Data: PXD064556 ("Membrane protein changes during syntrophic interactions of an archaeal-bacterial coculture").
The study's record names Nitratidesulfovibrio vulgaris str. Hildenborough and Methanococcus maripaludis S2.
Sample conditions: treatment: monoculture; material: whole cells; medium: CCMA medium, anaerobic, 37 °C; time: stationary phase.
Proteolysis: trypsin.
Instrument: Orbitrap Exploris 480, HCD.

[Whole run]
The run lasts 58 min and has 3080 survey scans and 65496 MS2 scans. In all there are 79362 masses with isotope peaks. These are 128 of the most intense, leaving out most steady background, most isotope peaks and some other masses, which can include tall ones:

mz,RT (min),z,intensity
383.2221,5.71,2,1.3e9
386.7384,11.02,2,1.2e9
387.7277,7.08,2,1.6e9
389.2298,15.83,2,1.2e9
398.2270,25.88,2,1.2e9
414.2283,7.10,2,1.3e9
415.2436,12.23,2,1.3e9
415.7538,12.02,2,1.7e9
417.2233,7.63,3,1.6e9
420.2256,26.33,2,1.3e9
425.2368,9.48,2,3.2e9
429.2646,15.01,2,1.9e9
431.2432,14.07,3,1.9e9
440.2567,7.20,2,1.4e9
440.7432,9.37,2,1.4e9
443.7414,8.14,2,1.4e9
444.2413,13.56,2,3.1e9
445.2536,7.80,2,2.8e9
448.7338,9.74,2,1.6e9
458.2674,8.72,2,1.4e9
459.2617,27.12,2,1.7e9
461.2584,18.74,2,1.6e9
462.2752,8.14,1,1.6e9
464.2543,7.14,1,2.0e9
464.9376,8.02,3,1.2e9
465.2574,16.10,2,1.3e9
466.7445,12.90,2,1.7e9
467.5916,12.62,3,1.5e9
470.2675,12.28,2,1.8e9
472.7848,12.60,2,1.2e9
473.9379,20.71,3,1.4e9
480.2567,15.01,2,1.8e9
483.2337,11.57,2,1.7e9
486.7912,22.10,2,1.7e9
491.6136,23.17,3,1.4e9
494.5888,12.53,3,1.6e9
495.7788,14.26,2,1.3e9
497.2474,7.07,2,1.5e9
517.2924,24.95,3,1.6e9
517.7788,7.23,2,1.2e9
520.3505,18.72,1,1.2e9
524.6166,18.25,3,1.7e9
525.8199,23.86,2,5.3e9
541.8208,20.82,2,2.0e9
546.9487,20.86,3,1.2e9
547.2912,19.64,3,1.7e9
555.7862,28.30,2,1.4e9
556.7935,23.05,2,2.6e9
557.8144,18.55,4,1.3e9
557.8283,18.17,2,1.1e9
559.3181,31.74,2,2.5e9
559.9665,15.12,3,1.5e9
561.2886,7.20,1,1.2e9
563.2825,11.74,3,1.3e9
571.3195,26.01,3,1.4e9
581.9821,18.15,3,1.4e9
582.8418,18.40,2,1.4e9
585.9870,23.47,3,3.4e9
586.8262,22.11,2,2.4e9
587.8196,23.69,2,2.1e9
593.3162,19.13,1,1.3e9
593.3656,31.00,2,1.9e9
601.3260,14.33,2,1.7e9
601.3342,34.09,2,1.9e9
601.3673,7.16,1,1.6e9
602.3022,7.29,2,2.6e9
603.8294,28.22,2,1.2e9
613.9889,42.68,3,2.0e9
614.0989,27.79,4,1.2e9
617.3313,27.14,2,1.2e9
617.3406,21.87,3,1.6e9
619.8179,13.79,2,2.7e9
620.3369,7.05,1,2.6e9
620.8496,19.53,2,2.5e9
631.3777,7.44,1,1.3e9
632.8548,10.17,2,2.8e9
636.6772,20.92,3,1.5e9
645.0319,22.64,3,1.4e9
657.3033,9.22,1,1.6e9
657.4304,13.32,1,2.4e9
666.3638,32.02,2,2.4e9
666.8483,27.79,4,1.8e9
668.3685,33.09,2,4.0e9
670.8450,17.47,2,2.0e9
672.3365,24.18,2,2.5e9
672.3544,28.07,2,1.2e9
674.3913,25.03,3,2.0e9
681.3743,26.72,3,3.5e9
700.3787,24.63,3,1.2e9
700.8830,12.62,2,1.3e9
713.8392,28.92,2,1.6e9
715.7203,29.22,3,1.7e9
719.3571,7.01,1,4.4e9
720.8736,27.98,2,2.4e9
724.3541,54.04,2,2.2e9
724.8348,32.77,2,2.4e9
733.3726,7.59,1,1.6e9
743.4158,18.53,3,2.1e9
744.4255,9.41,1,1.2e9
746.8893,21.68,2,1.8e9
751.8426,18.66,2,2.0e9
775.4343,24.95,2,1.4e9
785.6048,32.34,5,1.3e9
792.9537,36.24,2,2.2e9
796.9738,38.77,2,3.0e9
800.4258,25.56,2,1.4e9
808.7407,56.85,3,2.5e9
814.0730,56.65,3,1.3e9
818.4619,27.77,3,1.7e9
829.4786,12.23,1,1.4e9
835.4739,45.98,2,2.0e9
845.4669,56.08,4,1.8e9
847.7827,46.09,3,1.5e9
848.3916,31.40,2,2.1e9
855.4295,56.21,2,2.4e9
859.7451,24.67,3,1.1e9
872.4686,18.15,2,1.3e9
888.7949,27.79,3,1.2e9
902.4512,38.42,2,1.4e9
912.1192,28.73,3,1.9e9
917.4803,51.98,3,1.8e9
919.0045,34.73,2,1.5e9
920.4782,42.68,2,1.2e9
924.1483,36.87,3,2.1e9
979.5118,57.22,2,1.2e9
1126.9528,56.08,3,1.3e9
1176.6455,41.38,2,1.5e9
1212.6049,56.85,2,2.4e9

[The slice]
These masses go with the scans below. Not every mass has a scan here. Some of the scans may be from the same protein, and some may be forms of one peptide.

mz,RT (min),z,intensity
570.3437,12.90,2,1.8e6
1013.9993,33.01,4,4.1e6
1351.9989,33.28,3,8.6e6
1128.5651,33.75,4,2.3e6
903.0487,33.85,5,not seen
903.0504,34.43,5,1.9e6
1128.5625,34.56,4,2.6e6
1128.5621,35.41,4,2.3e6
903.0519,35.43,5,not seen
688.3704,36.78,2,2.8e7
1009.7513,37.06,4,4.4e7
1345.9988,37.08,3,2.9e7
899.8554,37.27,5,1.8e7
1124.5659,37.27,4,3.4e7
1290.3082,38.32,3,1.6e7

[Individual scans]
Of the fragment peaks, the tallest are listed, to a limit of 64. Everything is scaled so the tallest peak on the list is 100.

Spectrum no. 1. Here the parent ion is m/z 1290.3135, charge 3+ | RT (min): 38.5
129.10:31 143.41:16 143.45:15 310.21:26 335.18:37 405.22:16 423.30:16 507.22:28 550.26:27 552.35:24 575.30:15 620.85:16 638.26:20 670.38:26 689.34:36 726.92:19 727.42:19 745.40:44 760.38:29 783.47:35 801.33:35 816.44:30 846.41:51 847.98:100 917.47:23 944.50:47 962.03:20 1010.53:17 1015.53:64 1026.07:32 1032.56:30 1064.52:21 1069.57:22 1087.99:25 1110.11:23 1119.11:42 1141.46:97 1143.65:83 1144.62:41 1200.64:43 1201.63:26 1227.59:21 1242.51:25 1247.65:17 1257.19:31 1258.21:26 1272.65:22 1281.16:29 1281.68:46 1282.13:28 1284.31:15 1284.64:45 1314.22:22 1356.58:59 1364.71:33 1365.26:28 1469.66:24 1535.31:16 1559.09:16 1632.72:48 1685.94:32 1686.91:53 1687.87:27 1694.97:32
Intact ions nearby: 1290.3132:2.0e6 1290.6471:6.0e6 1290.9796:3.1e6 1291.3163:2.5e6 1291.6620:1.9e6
Peak labels: y_3+ (335.18) | y_5+ (507.22) | y_6+ (638.26) | y_7+ (801.33) | y_10+ (1141.46) | y_11+ (1242.51) | y_12+ (1356.58) | y_13+ (1469.66) | y_14+ (1632.72) | y_19++ (1087.99) | b_5+ (575.30) | b_7+ (745.40) | b_8+ (816.44) | b_9+ (944.50) | b_10+ (1015.53) | b_11+ (1143.65) | b_12++ (620.85) | b_13++ (670.38) | b_14++ (726.92) | b_15++ (783.47) | b_16+ (1694.97) | b_16++ (847.98) | b_18++ (962.03) | b_19++ (1026.07) | b_20++ (1069.57) | b_21++ (1119.11) | b_22++ (1200.64) | b_23++ (1257.19) | b_24++ (1314.22) | b_25++ (1364.71) | y_1-H2O+ (129.10) | b_21-H2O++ (1110.11) | precursor-H2O+++ (1284.31) | precursor-NH3+++ (1284.64) | PVL internal (310.21) | PVLL internal (423.30)
Matches: {"FGVRDAVAQAKPVLLEPMQSVYINTPQDYMGDGMK": 0.99}

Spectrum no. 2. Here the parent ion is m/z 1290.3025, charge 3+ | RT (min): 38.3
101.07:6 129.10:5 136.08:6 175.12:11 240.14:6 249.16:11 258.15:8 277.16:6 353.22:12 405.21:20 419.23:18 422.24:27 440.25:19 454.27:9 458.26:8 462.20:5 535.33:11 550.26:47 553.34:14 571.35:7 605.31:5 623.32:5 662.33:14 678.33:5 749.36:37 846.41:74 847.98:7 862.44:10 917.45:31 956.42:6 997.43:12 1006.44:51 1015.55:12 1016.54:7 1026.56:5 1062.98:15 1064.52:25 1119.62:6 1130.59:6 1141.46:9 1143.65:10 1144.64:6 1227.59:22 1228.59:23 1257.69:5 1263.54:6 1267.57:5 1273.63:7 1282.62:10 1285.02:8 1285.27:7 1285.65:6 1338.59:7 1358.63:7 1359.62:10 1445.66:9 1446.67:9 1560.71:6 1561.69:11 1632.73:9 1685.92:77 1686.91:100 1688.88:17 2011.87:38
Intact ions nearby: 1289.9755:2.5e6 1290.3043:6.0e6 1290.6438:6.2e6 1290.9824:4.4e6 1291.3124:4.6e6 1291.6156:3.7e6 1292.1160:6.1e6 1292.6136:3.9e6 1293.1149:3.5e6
The same precursor as scan 1 and at about the same time. Recurring here: scan 1's b_10+, b_16++, y_10+ and y_14+.
Peak labels: y_10+ (1141.46) | y_14+ (1632.73) | b_10+ (1015.55) | b_16++ (847.98) | y_1-H2O+ (129.10) | Q immonium (101.07) | Y immonium (136.08)
Matches: {"FGVRDAVAQAKPVLLEPMQSVYINTPQDYMGDGMK": 0.60}

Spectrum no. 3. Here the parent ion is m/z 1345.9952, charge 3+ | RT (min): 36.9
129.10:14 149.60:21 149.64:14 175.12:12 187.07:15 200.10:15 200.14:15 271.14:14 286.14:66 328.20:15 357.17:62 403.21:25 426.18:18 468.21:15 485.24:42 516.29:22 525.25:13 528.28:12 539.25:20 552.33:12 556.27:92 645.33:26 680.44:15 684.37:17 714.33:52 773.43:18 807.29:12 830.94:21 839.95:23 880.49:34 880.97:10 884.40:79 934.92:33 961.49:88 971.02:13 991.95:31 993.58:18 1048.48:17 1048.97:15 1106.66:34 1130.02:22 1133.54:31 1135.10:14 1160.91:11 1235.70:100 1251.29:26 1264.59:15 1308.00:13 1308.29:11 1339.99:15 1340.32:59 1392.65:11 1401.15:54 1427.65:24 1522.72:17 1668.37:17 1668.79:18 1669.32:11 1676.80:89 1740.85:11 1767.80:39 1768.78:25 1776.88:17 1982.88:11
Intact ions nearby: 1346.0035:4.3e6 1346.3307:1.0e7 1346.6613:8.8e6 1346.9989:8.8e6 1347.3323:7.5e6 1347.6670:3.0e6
Peak labels: y_1+ (175.12) | y_3+ (403.21) | y_4+ (516.29) | y_5+ (645.33) | y_6+ (773.43) | y_8+ (961.49) | y_10+ (1133.54) | y_11+ (1264.59) | y_12+ (1427.65) | y_12++ (714.33) | y_15+ (1767.80) | y_15++ (884.40) | y_16++ (934.92) | y_17+ (1982.88) | y_17++ (991.95) | y_18++ (1048.48) | y_19++ (1130.02) | y_24++ (1401.15) | y_29++ (1676.80) | y_30++ (1740.85) | b_2+ (187.07) | b_3+ (286.14) | b_4+ (357.17) | b_5+ (485.24) | b_6+ (556.27) | b_7+ (684.37) | b_9+ (880.49) | b_10+ (993.58) | b_11+ (1106.66) | b_12+ (1235.70) | b_16++ (839.95) | b_18++ (971.02) | b_21++ (1135.10) | y_24-NH3++ (1392.65) | b_5-NH3+ (468.21) | b_6-NH3+ (539.25) | b_16-H2O++ (830.94) | b_17-NH3++ (880.97) | a_6+ (528.28) | precursor-H2O+++ (1339.99) | precursor-NH3+++ (1340.32) | AQ internal (200.10) | AK internal (200.14) | AQA internal (271.14) | QAK internal (328.20)
Matches: {"DAVAQAKPVLLEPMQSVYINTPQDYMGDGMKEINNR": 0.99}

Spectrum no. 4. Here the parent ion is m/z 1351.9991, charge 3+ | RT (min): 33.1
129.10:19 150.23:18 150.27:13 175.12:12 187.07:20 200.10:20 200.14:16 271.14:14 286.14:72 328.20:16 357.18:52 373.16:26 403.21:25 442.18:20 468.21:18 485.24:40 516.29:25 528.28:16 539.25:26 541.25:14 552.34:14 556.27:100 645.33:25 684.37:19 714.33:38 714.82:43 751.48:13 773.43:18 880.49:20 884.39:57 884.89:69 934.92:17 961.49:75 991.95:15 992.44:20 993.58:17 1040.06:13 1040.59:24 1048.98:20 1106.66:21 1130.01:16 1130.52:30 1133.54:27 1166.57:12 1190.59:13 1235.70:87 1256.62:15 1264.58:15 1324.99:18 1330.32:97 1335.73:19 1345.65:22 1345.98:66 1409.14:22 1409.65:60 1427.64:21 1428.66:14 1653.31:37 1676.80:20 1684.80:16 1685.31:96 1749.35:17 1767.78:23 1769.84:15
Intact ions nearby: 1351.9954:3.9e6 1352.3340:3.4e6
Peak labels: y_1+ (175.12) | y_3+ (403.21) | y_4+ (516.29) | y_5+ (645.33) | y_6+ (773.43) | y_8+ (961.49) | y_10+ (1133.54) | y_11+ (1264.58) | y_12+ (1427.64) | y_12++ (714.33) | y_15+ (1767.78) | y_15++ (884.39) | y_16++ (934.92) | y_17++ (991.95) | y_19++ (1130.01) | y_24++ (1409.14) | y_29++ (1684.80) | b_2+ (187.07) | b_3+ (286.14) | b_4+ (357.18) | b_5+ (485.24) | b_6+ (556.27) | b_7+ (684.37) | b_9+ (880.49) | b_10+ (993.58) | b_11+ (1106.66) | b_12+ (1235.70) | y_12-H2O+ (1409.65) | b_5-NH3+ (468.21) | b_6-NH3+ (539.25) | a_6+ (528.28) | precursor-NH3+++ (1345.65) | AQ internal (200.10) | AK internal (200.14) | AQA internal (271.14) | QAK internal (328.20) | PM[Oxidation]Q internal (373.16) | PVLLE internal (552.34) | y_12++ isotope (714.82) | y_15++ isotope (884.89) | y_19++ isotope (1130.52) | precursor-NH3+++ isotope (1345.98) | y_29++ isotope (1685.31)
Matches: {"DAVAQAKPVLLEPM[Oxidation]QSVYINTPQDYMGDGMKEINNR via the M+2 peak": 0.65, "DAVAQAKPVLLEPM[Oxidation]QSVYIN[Deamidated]TPQDYMGDGMKEINNR via the M+1 peak": 0.20, "DAVAQAKPVLLEP[Oxidation]MQSVYINTPQDYMGDGMKEINNR via the M+2 peak": 0.05}

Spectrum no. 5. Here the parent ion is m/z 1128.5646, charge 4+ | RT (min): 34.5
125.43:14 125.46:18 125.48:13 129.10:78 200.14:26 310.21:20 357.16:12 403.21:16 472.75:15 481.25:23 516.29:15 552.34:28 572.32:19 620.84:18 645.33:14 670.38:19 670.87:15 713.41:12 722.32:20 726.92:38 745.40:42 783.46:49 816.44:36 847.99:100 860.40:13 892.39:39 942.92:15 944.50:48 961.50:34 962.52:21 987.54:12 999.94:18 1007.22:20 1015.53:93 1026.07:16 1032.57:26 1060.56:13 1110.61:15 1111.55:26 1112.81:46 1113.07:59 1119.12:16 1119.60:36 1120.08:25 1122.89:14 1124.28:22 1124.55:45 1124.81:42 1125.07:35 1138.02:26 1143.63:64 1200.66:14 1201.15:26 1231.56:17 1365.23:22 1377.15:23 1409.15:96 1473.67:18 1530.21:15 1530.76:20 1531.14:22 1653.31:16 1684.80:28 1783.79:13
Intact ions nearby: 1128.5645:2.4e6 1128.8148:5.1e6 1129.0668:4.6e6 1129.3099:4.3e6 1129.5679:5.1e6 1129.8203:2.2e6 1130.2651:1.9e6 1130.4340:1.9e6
Relative to scan 3, the neutral mass is about 475.27 Da heavier. The peaks in common include that scan's y_3+, y_4+, y_5+ and y_8+.
Peak labels: y_3+ (403.21) | y_4+ (516.29) | y_5+ (645.33) | y_8+ (961.50) | y_8++ (481.25) | y_12++ (722.32) | y_15+ (1783.79) | y_15++ (892.39) | y_16++ (942.92) | y_17++ (999.94) | y_19++ (1138.02) | y_24++ (1409.15) | y_25++ (1473.67) | y_26++ (1530.21) | y_29++ (1684.80) | b_7+ (745.40) | b_8+ (816.44) | b_9+ (944.50) | b_9++ (472.75) | b_10+ (1015.53) | b_11+ (1143.63) | b_11++ (572.32) | b_12++ (620.84) | b_13++ (670.38) | b_14++ (726.92) | b_15++ (783.46) | b_16++ (847.99) | b_19++ (1026.07) | b_21++ (1119.12) | b_22++ (1200.66) | y_15-CH4SO++ (860.40) | y_24-CH4SO++ (1377.15) | b_21-NH3++ (1110.61) | a_10+ (987.54) | AK internal (200.14) | PVL internal (310.21) | PMQ internal (357.16) | PVLLE internal (552.34)
Matches: {"FGVRDAVAQAKPVLLEPMQSVYINTPQDYM[Oxidation]GDGMKEINNR": 0.98}

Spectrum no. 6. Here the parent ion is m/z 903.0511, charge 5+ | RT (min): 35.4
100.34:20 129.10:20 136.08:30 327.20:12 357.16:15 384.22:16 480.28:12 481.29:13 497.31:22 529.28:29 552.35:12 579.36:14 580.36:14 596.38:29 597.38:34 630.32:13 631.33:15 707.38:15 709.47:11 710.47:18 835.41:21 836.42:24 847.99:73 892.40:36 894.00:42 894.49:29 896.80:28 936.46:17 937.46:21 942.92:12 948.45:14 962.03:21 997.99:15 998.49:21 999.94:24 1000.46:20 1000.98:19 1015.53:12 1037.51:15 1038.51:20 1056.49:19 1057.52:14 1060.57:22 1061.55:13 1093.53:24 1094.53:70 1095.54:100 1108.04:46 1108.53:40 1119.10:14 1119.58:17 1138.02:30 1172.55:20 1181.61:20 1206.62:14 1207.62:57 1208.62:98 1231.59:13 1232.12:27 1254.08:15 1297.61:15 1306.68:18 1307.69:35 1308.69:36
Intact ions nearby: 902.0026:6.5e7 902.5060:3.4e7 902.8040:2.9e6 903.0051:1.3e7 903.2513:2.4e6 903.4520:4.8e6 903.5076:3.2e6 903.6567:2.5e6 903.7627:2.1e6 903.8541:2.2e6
Peak labels: y_15++ (892.40) | y_16++ (942.92) | y_17++ (999.94) | y_18++ (1056.49) | y_19++ (1138.02) | b_10+ (1015.53) | b_16++ (847.99) | b_18++ (962.03) | b_21++ (1119.10) | b_20-H2O++ (1060.57) | Y immonium (136.08)
Matches: {"FGVRDAVAQAKPVLLEPMQSVYINTPQDYM[Oxidation]GDGMKEINNR": 0.35, "FGVRDAVAQAKPVLLEPMQSVYINTPQDYMGDGM[Oxidation]KEINNR": 0.25}
Further peaks fit a co-eluting peptide: LGVNLVIGTTGFTPEQR (2+), giving b_4+ (384.22) | b_5+ (497.31) | y_4+ (529.28) | b_6+ (596.38) | b_7+ (709.47) | y_10+ (1093.53) | y_11+ (1206.62)

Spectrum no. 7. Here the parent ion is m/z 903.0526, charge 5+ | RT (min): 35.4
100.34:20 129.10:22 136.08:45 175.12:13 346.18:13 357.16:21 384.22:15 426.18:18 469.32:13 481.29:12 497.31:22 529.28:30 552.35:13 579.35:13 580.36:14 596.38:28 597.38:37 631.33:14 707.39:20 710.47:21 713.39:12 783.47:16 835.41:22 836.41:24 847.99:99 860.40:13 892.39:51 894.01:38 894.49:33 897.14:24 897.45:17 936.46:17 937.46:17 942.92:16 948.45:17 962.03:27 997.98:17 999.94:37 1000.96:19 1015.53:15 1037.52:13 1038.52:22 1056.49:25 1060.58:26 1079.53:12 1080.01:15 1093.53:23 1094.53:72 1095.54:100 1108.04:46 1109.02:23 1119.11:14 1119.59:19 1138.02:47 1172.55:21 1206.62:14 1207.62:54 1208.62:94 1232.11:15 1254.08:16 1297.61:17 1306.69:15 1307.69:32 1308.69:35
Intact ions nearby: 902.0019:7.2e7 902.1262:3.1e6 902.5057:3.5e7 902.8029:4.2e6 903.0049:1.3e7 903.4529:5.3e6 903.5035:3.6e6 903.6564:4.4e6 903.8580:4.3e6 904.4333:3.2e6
Same neutral mass as scan 5, at another charge. Shared peaks include that scan's b_10+, b_15++, b_16++, b_21++, y_15++, y_16++, y_17++ and y_19++.
Peak labels: y_1+ (175.12) | y_15++ (892.39) | y_16++ (942.92) | y_17++ (999.94) | y_18++ (1056.49) | y_19++ (1138.02) | b_10+ (1015.53) | b_15++ (783.47) | b_16++ (847.99) | b_18++ (962.03) | b_20+++ (713.39) | b_21++ (1119.11) | y_15-CH4SO++ (860.40) | b_20-H2O++ (1060.58) | PMQ internal (357.16) | Y immonium (136.08)
Matches: {"FGVRDAVAQAKPVLLEPMQSVYINTPQDYM[Oxidation]GDGMKEINNR": 0.50, "FGVRDAVAQAKPVLLEPMQSVYINTPQDYMGDGM[Oxidation]KEINNR": 0.40}
Further peaks fit a co-eluting peptide: LGVNLVIGTTGFTPEQR (2+), giving b_4+ (384.22) | b_5+ (497.31) | y_4+ (529.28) | b_6+ (596.38) | y_10+ (1093.53) | y_11+ (1206.62)

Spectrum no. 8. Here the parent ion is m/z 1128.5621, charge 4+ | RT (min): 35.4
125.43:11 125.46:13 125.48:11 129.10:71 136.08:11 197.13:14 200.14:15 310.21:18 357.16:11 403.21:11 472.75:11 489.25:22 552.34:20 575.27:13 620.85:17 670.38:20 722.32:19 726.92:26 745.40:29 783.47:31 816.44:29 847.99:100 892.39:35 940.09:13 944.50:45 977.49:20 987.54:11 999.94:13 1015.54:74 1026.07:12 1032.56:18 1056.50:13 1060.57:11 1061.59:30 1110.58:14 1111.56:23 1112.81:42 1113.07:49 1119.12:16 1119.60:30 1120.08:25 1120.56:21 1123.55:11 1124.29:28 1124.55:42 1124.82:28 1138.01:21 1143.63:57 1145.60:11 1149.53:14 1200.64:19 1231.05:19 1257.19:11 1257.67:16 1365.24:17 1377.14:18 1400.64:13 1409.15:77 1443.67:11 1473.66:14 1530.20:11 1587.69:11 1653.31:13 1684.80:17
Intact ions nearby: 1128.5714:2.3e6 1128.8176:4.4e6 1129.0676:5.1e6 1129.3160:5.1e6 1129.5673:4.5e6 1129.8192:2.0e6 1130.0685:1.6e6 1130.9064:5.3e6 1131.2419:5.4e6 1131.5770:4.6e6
Same precursor as scan 5. A modification may sit on another residue here, which would move the fragments between the two sites. Recurring here: that scan's y_12++, y_15++, y_17++, y_19++, y_24++, y_25++, y_26++ and y_29++.
Peak labels: y_3+ (403.21) | y_8+ (977.49) | y_8++ (489.25) | y_10+ (1149.53) | y_10++ (575.27) | y_12++ (722.32) | y_15++ (892.39) | y_17++ (999.94) | y_19++ (1138.01) | y_21++ (1231.05) | y_24++ (1409.15) | y_25++ (1473.66) | y_26++ (1530.20) | y_29++ (1684.80) | y_29+++ (1123.55) | b_7+ (745.40) | b_8+ (816.44) | b_9+ (944.50) | b_9++ (472.75) | b_10+ (1015.54) | b_11+ (1143.63) | b_12++ (620.85) | b_13++ (670.38) | b_14++ (726.92) | b_15++ (783.47) | b_16++ (847.99) | b_19++ (1026.07) | b_21++ (1119.12) | b_22++ (1200.64) | b_23++ (1257.19) | y_24-CH4SO++ (1377.14) | y_24-NH3++ (1400.64) | b_20-H2O++ (1060.57) | b_21-NH3++ (1110.58) | a_10+ (987.54) | PV internal (197.13) | AK internal (200.14) | PVL internal (310.21) | PMQ internal (357.16) | Y immonium (136.08)
Matches: {"FGVRDAVAQAKPVLLEPMQSVYINTPQDYMGDGM[Oxidation]KEINNR": 0.90}

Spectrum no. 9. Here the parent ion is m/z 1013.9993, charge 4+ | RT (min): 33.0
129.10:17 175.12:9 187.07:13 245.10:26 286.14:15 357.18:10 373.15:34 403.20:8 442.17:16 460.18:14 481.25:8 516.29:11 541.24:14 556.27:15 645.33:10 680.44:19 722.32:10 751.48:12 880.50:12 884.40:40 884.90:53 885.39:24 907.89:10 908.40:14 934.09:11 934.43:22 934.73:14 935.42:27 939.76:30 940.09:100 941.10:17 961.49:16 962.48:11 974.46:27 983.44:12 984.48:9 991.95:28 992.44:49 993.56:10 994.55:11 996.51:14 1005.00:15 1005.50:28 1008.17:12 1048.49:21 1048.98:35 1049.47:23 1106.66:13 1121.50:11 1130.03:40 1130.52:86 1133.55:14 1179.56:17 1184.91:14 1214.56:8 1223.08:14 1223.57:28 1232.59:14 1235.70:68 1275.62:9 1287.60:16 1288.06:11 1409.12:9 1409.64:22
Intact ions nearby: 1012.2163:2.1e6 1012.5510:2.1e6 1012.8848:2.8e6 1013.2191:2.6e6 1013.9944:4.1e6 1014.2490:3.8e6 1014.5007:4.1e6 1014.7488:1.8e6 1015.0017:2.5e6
Peak labels: y_1+ (175.12) | y_3+ (403.20) | y_4+ (516.29) | y_5+ (645.33) | y_8+ (961.49) | y_8++ (481.25) | y_10+ (1133.55) | y_15++ (884.40) | y_17++ (991.95) | y_18++ (1048.49) | y_19++ (1130.03) | y_20++ (1179.56) | y_21++ (1223.08) | y_24++ (1409.12) | y_24+++ (939.76) | y_32+++ (1232.59) | b_2+ (187.07) | b_3+ (286.14) | b_4+ (357.18) | b_6+ (556.27) | b_9+ (880.50) | b_10+ (993.56) | b_11+ (1106.66) | b_12+ (1235.70) | y_12-H2O+ (1409.64) | y_17-NH3++ (983.44) | y_19-NH3++ (1121.50) | y_21-NH3++ (1214.56) | PM[Oxidation]Q internal (373.15) | PM[Oxidation]QSVY internal (722.32) | y_15++ isotope (884.90) | y_24+++ isotope (940.09) | y_17++ isotope (992.44) | b_10+ isotope (994.55) | y_18++ isotope (1048.98)
Matches: {"DAVAQAKPVLLEPM[Oxidation]QSVYINTPQDYMGDGMKEINNR via the M+1 peak": 0.65, "DAVAQAKPVLLEP[Oxidation]MQSVYINTPQDYMGDGMKEINNR via the M+1 peak": 0.10, "DAVAQAKPVLLEPM[Oxidation]QSVYIN[Deamidated]TPQDYMGDGMKEINNR": 0.10}

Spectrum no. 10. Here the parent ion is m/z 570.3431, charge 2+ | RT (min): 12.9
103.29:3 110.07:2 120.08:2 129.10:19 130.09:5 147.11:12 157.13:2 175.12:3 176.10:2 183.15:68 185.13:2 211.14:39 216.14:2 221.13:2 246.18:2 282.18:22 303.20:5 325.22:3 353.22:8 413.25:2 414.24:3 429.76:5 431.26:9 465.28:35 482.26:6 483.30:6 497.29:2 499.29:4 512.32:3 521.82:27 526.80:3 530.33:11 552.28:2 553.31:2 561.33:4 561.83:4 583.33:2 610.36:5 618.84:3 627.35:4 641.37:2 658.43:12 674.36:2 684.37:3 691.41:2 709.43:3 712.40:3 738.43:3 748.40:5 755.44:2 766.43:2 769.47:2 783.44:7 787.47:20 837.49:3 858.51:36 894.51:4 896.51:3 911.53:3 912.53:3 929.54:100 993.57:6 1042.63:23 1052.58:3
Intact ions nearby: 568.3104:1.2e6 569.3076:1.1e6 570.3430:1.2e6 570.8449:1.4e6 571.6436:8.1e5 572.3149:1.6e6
Peak labels: y_1+ (147.11) | y_2+ (246.18) | y_3+ (303.20) | y_4+ (431.26) | y_5+ (530.33) | y_6+ (658.43) | y_7+ (787.47) | y_8+ (858.51) | y_8++ (429.76) | y_9+ (929.54) | y_9++ (465.28) | y_10+ (1042.63) | y_10++ (521.82) | b_2+ (211.14) | b_3+ (282.18) | b_4+ (353.22) | b_5+ (482.26) | b_6+ (610.36) | b_7+ (709.43) | b_8+ (837.49) | b_9+ (894.51) | b_10+ (993.57) | b_10++ (497.29) | y_1-H2O+ (129.10) | y_1-NH3+ (130.09) | y_4-H2O+ (413.25) | y_4-NH3+ (414.24) | y_7-H2O+ (769.47) | y_9-H2O+ (911.53) | b_7-H2O+ (691.41) | a_2+ (183.15) | a_4+ (325.22) | precursor-H2O++ (561.33) | precursor-NH3++ (561.83) | LA-CO internal (157.13) | LA internal (185.13)
Matches: {"PLAAEKVQGVK": 0.99}

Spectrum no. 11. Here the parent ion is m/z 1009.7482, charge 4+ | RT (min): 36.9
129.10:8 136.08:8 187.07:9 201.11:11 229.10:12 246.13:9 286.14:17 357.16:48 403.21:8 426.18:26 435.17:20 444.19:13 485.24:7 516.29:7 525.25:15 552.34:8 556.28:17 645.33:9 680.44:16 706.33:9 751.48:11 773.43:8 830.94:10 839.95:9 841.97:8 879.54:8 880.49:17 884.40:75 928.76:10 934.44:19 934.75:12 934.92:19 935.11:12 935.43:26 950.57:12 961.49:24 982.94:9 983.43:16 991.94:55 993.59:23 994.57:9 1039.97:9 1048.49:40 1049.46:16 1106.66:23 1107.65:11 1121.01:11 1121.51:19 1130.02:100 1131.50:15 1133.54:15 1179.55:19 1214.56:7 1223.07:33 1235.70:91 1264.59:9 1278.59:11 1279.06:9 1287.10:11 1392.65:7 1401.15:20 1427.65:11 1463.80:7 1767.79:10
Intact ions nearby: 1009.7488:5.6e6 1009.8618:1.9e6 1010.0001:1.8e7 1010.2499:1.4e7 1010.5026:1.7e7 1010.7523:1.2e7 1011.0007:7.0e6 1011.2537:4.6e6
Same neutral mass as scan 3, at another charge and at about the same time. The peaks in common include that scan's y_12+, y_15+, y_15++, y_16++, y_17++, y_18++, y_19++ and y_24++.
Peak labels: y_3+ (403.21) | y_4+ (516.29) | y_5+ (645.33) | y_6+ (773.43) | y_8+ (961.49) | y_10+ (1133.54) | y_11+ (1264.59) | y_12+ (1427.65) | y_15+ (1767.79) | y_15++ (884.40) | y_16++ (934.92) | y_17++ (991.94) | y_18++ (1048.49) | y_19++ (1130.02) | y_20++ (1179.55) | y_21++ (1223.07) | y_22++ (1287.10) | y_24++ (1401.15) | y_24+++ (934.44) | b_2+ (187.07) | b_3+ (286.14) | b_5+ (485.24) | b_6+ (556.28) | b_9+ (880.49) | b_11+ (1106.66) | b_12+ (1235.70) | b_14+ (1463.80) | b_16++ (839.95) | y_17-H2O++ (982.94) | y_17-NH3++ (983.43) | y_18-NH3++ (1039.97) | y_19-H2O++ (1121.01) | y_19-NH3++ (1121.51) | y_21-NH3++ (1214.56) | y_22-NH3++ (1278.59) | b_16-H2O++ (830.94) | PM-CO internal (201.11) | PM internal (229.10) | PMQ internal (357.16) | PMQS internal (444.19) | PMQSVY internal (706.33) | Y immonium (136.08) | y_16++ isotope (935.43)
Matches: {"DAVAQAKPVLLEPMQSVYINTPQDYMGDGMKEINNR": 0.99}

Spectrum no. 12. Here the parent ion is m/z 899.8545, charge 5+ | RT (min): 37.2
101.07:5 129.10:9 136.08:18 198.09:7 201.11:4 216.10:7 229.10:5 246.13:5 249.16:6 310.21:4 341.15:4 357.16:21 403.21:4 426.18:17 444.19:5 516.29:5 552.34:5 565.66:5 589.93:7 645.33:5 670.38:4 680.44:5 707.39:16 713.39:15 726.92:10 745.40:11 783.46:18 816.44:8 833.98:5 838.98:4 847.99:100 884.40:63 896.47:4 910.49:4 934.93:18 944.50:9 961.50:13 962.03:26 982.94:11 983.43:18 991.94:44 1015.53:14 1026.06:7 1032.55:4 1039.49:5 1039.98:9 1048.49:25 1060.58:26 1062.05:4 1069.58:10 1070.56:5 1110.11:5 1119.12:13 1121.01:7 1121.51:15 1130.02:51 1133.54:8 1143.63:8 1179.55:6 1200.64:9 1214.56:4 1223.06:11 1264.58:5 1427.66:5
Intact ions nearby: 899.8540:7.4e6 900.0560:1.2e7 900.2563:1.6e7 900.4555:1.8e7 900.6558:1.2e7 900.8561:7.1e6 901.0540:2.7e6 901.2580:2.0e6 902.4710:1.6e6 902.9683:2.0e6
Against scan 8, this peptide measures about 15.98 Da lighter. The peaks in common include that scan's b_13++, b_14++, b_15++, b_16++, b_19++, b_21++, b_22++ and y_3+. Shifted by that mass, divided by the ion's charge: scan 8's y_8+ to 961.50, y_10+ to 1133.54, y_15++ to 884.40, y_17++ to 991.94, y_19++ to 1130.02.
Peak labels: y_3+ (403.21) | y_4+ (516.29) | y_5+ (645.33) | y_8+ (961.50) | y_10+ (1133.54) | y_11+ (1264.58) | y_12+ (1427.66) | y_15++ (884.40) | y_15+++ (589.93) | y_16++ (934.93) | y_17++ (991.94) | y_18++ (1048.49) | y_19++ (1130.02) | y_20++ (1179.55) | y_21++ (1223.06) | b_7+ (745.40) | b_8+ (816.44) | b_9+ (944.50) | b_10+ (1015.53) | b_11+ (1143.63) | b_13++ (670.38) | b_14++ (726.92) | b_15++ (783.46) | b_16++ (847.99) | b_16+++ (565.66) | b_18++ (962.03) | b_19++ (1026.06) | b_20++ (1069.58) | b_20+++ (713.39) | b_21++ (1119.12) | b_22++ (1200.64) | y_17-H2O++ (982.94) | y_17-NH3++ (983.43) | y_18-NH3++ (1039.98) | y_19-H2O++ (1121.01) | y_19-NH3++ (1121.51) | y_21-NH3++ (1214.56) | b_16-H2O++ (838.98) | b_20-H2O++ (1060.58) | b_21-H2O++ (1110.11) | QS-H2O internal (198.09) | PM-CO internal (201.11) | QS internal (216.10) | PM internal (229.10) | PVL internal (310.21) | PQD internal (341.15) | PMQ internal (357.16) | PMQS internal (444.19) | PVLLE internal (552.34) | Q immonium (101.07) | Y immonium (136.08)
Matches: {"FGVRDAVAQAKPVLLEPMQSVYINTPQDYMGDGMKEINNR": 0.99}

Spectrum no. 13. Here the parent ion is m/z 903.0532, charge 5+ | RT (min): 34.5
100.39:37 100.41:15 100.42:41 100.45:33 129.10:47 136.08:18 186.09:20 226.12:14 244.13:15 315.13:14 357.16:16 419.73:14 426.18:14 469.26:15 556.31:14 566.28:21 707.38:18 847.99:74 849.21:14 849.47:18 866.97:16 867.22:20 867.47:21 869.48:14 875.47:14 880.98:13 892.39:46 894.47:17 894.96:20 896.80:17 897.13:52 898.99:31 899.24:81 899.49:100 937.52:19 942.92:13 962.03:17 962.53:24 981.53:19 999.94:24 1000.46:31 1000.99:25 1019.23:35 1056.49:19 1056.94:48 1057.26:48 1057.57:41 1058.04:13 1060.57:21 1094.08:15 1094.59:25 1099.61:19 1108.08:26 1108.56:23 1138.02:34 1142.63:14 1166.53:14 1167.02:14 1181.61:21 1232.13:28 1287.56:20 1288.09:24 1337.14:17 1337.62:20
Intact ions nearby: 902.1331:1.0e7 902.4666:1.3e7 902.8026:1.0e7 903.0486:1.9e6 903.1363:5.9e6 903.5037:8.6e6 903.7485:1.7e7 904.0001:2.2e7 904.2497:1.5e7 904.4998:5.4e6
Peak labels: y_15++ (892.39) | y_16++ (942.92) | y_17++ (999.94) | y_18++ (1056.49) | y_19++ (1138.02) | b_16++ (847.99) | b_18++ (962.03) | b_20-H2O++ (1060.57) | Y immonium (136.08) | b_18++ isotope (962.53)
Matches: {"FGVRDAVAQAKPVLLEPMQSVYINTPQDYM[Oxidation]GDGMKEINNR": 0.35, "FGVRDAVAQAKPVLLEPMQSVYINTPQDYMGDGM[Oxidation]KEINNR": 0.25}

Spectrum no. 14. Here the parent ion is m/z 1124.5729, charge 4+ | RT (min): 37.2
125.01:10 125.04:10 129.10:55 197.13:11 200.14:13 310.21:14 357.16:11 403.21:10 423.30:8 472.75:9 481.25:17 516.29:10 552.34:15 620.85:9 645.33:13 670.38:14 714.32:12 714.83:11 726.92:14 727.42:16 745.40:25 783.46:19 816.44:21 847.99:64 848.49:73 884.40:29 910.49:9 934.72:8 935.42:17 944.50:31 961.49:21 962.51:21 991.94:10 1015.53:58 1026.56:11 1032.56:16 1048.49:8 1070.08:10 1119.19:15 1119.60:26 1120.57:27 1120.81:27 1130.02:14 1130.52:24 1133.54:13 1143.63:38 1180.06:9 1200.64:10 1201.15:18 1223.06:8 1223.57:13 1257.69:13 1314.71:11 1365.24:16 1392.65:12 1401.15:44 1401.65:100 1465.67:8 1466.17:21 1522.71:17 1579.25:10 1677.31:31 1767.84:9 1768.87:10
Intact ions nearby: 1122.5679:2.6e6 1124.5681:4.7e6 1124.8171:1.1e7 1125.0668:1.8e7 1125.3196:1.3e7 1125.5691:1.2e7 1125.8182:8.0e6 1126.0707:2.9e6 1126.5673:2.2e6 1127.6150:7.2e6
The same neutral mass as scan 12, at another charge and at about the same time. Recurring here: that scan's y_5+, y_8+, y_10+, y_15++, y_17++, y_18++, y_19++ and y_21++.
Peak labels: y_3+ (403.21) | y_4+ (516.29) | y_5+ (645.33) | y_8+ (961.49) | y_8++ (481.25) | y_10+ (1133.54) | y_15++ (884.40) | y_17++ (991.94) | y_18++ (1048.49) | y_19++ (1130.02) | y_21++ (1223.06) | y_24++ (1401.15) | y_25++ (1465.67) | b_7+ (745.40) | b_8+ (816.44) | b_9+ (944.50) | b_9++ (472.75) | b_10+ (1015.53) | b_11+ (1143.63) | b_12++ (620.85) | b_13++ (670.38) | b_14++ (726.92) | b_15++ (783.46) | b_16++ (847.99) | b_22++ (1200.64) | PV internal (197.13) | AK internal (200.14) | PVL internal (310.21) | PMQ internal (357.16) | PVLL internal (423.30) | PVLLE internal (552.34) | b_14++ isotope (727.42) | b_16++ isotope (848.49) | y_19++ isotope (1130.52) | b_22++ isotope (1201.15) | y_21++ isotope (1223.57) | y_24++ isotope (1401.65) | y_25++ isotope (1466.17)
Matches: {"FGVRDAVAQAKPVLLEPMQSVYINTPQDYMGDGMKEINNR": 0.90}

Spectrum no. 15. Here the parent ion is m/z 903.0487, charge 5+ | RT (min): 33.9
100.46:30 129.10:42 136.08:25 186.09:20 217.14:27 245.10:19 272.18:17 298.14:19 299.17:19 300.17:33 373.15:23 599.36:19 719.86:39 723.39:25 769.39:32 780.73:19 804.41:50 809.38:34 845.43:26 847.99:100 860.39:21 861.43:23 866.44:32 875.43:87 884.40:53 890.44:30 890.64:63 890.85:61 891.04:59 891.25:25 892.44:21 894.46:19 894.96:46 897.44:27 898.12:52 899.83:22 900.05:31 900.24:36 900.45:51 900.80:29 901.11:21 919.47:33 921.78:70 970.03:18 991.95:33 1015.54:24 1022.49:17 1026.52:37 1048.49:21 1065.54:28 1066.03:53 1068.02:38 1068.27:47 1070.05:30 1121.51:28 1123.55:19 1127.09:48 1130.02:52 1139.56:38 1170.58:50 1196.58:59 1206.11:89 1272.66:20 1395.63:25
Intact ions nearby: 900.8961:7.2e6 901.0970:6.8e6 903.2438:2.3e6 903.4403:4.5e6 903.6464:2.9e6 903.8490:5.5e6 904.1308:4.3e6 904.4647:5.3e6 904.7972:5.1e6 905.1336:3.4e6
The same neutral mass as scan 8, in a different charge state, but 2 min earlier. A modification may sit on another residue here, which would move the fragments between the two sites. Shared peaks include scan 8's b_10+, b_16++ and y_29+++.
Peak labels: y_15++ (884.40) | y_17++ (991.95) | y_18++ (1048.49) | y_19++ (1130.02) | y_29+++ (1123.55) | b_10+ (1015.54) | b_16++ (847.99) | b_18++ (970.03) | y_19-NH3++ (1121.51) | Y immonium (136.08)
Matches: {"FGVRDAVAQAKPVLLEPM[Oxidation]QSVYINTPQDYMGDGMKEINNR": 0.60}

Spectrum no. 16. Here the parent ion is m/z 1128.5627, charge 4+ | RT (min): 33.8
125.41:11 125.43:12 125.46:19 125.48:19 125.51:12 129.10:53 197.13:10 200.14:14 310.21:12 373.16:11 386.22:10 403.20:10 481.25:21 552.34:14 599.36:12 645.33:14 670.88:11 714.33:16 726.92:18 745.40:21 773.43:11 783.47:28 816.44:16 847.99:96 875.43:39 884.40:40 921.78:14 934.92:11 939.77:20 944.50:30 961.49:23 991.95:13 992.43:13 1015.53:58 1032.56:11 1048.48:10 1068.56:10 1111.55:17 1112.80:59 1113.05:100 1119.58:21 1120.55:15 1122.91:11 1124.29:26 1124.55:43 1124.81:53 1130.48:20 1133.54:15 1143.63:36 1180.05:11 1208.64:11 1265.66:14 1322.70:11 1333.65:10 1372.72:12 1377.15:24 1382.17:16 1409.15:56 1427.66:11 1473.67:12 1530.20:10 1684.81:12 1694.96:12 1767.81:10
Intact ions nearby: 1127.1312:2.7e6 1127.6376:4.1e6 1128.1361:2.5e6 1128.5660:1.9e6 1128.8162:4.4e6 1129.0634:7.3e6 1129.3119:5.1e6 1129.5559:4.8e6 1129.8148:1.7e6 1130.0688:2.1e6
Same precursor as scan 8, but 2 min earlier. A modification may sit on another residue here, which would move the fragments between the two sites. Shared peaks include scan 8's b_14++, b_15++, b_16++, y_3+, y_24++, y_25++, y_26++ and y_29++.
Peak labels: y_3+ (403.20) | y_5+ (645.33) | y_6+ (773.43) | y_8+ (961.49) | y_8++ (481.25) | y_10+ (1133.54) | y_12+ (1427.66) | y_12++ (714.33) | y_15+ (1767.81) | y_15++ (884.40) | y_16++ (934.92) | y_17++ (991.95) | y_18++ (1048.48) | y_24++ (1409.15) | y_24+++ (939.77) | y_25++ (1473.67) | y_26++ (1530.20) | y_29++ (1684.81) | b_7+ (745.40) | b_8+ (816.44) | b_9+ (944.50) | b_10+ (1015.53) | b_11+ (1143.63) | b_14++ (726.92) | b_15++ (783.47) | b_16+ (1694.96) | b_16++ (847.99) | b_22++ (1208.64) | b_25++ (1372.72) | y_24-CH4SO++ (1377.15) | b_13-NH3+ (1322.70) | b_20-H2O++ (1068.56) | precursor-NH3++++ (1124.29) | PV internal (197.13) | AK internal (200.14) | PVL internal (310.21) | PM[Oxidation]Q internal (373.16) | PVLLE internal (552.34)
Matches: {"FGVRDAVAQAKPVLLEPM[Oxidation]QSVYINTPQDYMGDGMKEINNR": 0.90}

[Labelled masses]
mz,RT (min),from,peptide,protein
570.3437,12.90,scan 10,PLAAEKVQGVK,fusA
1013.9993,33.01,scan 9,DAVAQAKPVLLEPM[Oxidation]QSVYINTPQDYMGDGMKEINNR via the M+1 peak (modification uncertain),fusA
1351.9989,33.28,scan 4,DAVAQAKPVLLEPM[Oxidation]QSVYINTPQDYMGDGMKEINNR via the M+2 peak (modification uncertain),fusA
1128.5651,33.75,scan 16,FGVRDAVAQAKPVLLEPM[Oxidation]QSVYINTPQDYMGDGMKEINNR,fusA
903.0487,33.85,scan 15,FGVRDAVAQAKPVLLEPM[Oxidation]QSVYINTPQDYMGDGMKEINNR (uncertain),"fusA, if the peptide is right"
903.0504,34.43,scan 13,FGVRDAVAQAKPVLLEPMQSVYINTPQDYM[Oxidation]GDGMKEINNR (only a guess),"fusA, if the peptide is right"
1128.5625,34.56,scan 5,FGVRDAVAQAKPVLLEPMQSVYINTPQDYM[Oxidation]GDGMKEINNR,fusA
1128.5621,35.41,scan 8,FGVRDAVAQAKPVLLEPMQSVYINTPQDYMGDGM[Oxidation]KEINNR,fusA
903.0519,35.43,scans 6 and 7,FGVRDAVAQAKPVLLEPMQSVYINTPQDYM[Oxidation]GDGMKEINNR (site uncertain),fusA
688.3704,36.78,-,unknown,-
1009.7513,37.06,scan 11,DAVAQAKPVLLEPMQSVYINTPQDYMGDGMKEINNR,fusA
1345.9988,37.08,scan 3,DAVAQAKPVLLEPMQSVYINTPQDYMGDGMKEINNR,fusA
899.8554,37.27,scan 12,FGVRDAVAQAKPVLLEPMQSVYINTPQDYMGDGMKEINNR,fusA
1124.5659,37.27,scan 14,FGVRDAVAQAKPVLLEPMQSVYINTPQDYMGDGMKEINNR,fusA
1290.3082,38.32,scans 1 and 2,FGVRDAVAQAKPVLLEPMQSVYINTPQDYMGDGMK,fusA

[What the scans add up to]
- Scans 1, 3, 4, 5, 7, 8, 9, 10, 11, 12, 14 and 16: 4 peptides of Elongation factor 2 (fusA, Q6LXI2). These scans cover residues 579-589 and 615-654 of its 727 residues. Scans 2, 6, 13 and 15 may belong here too.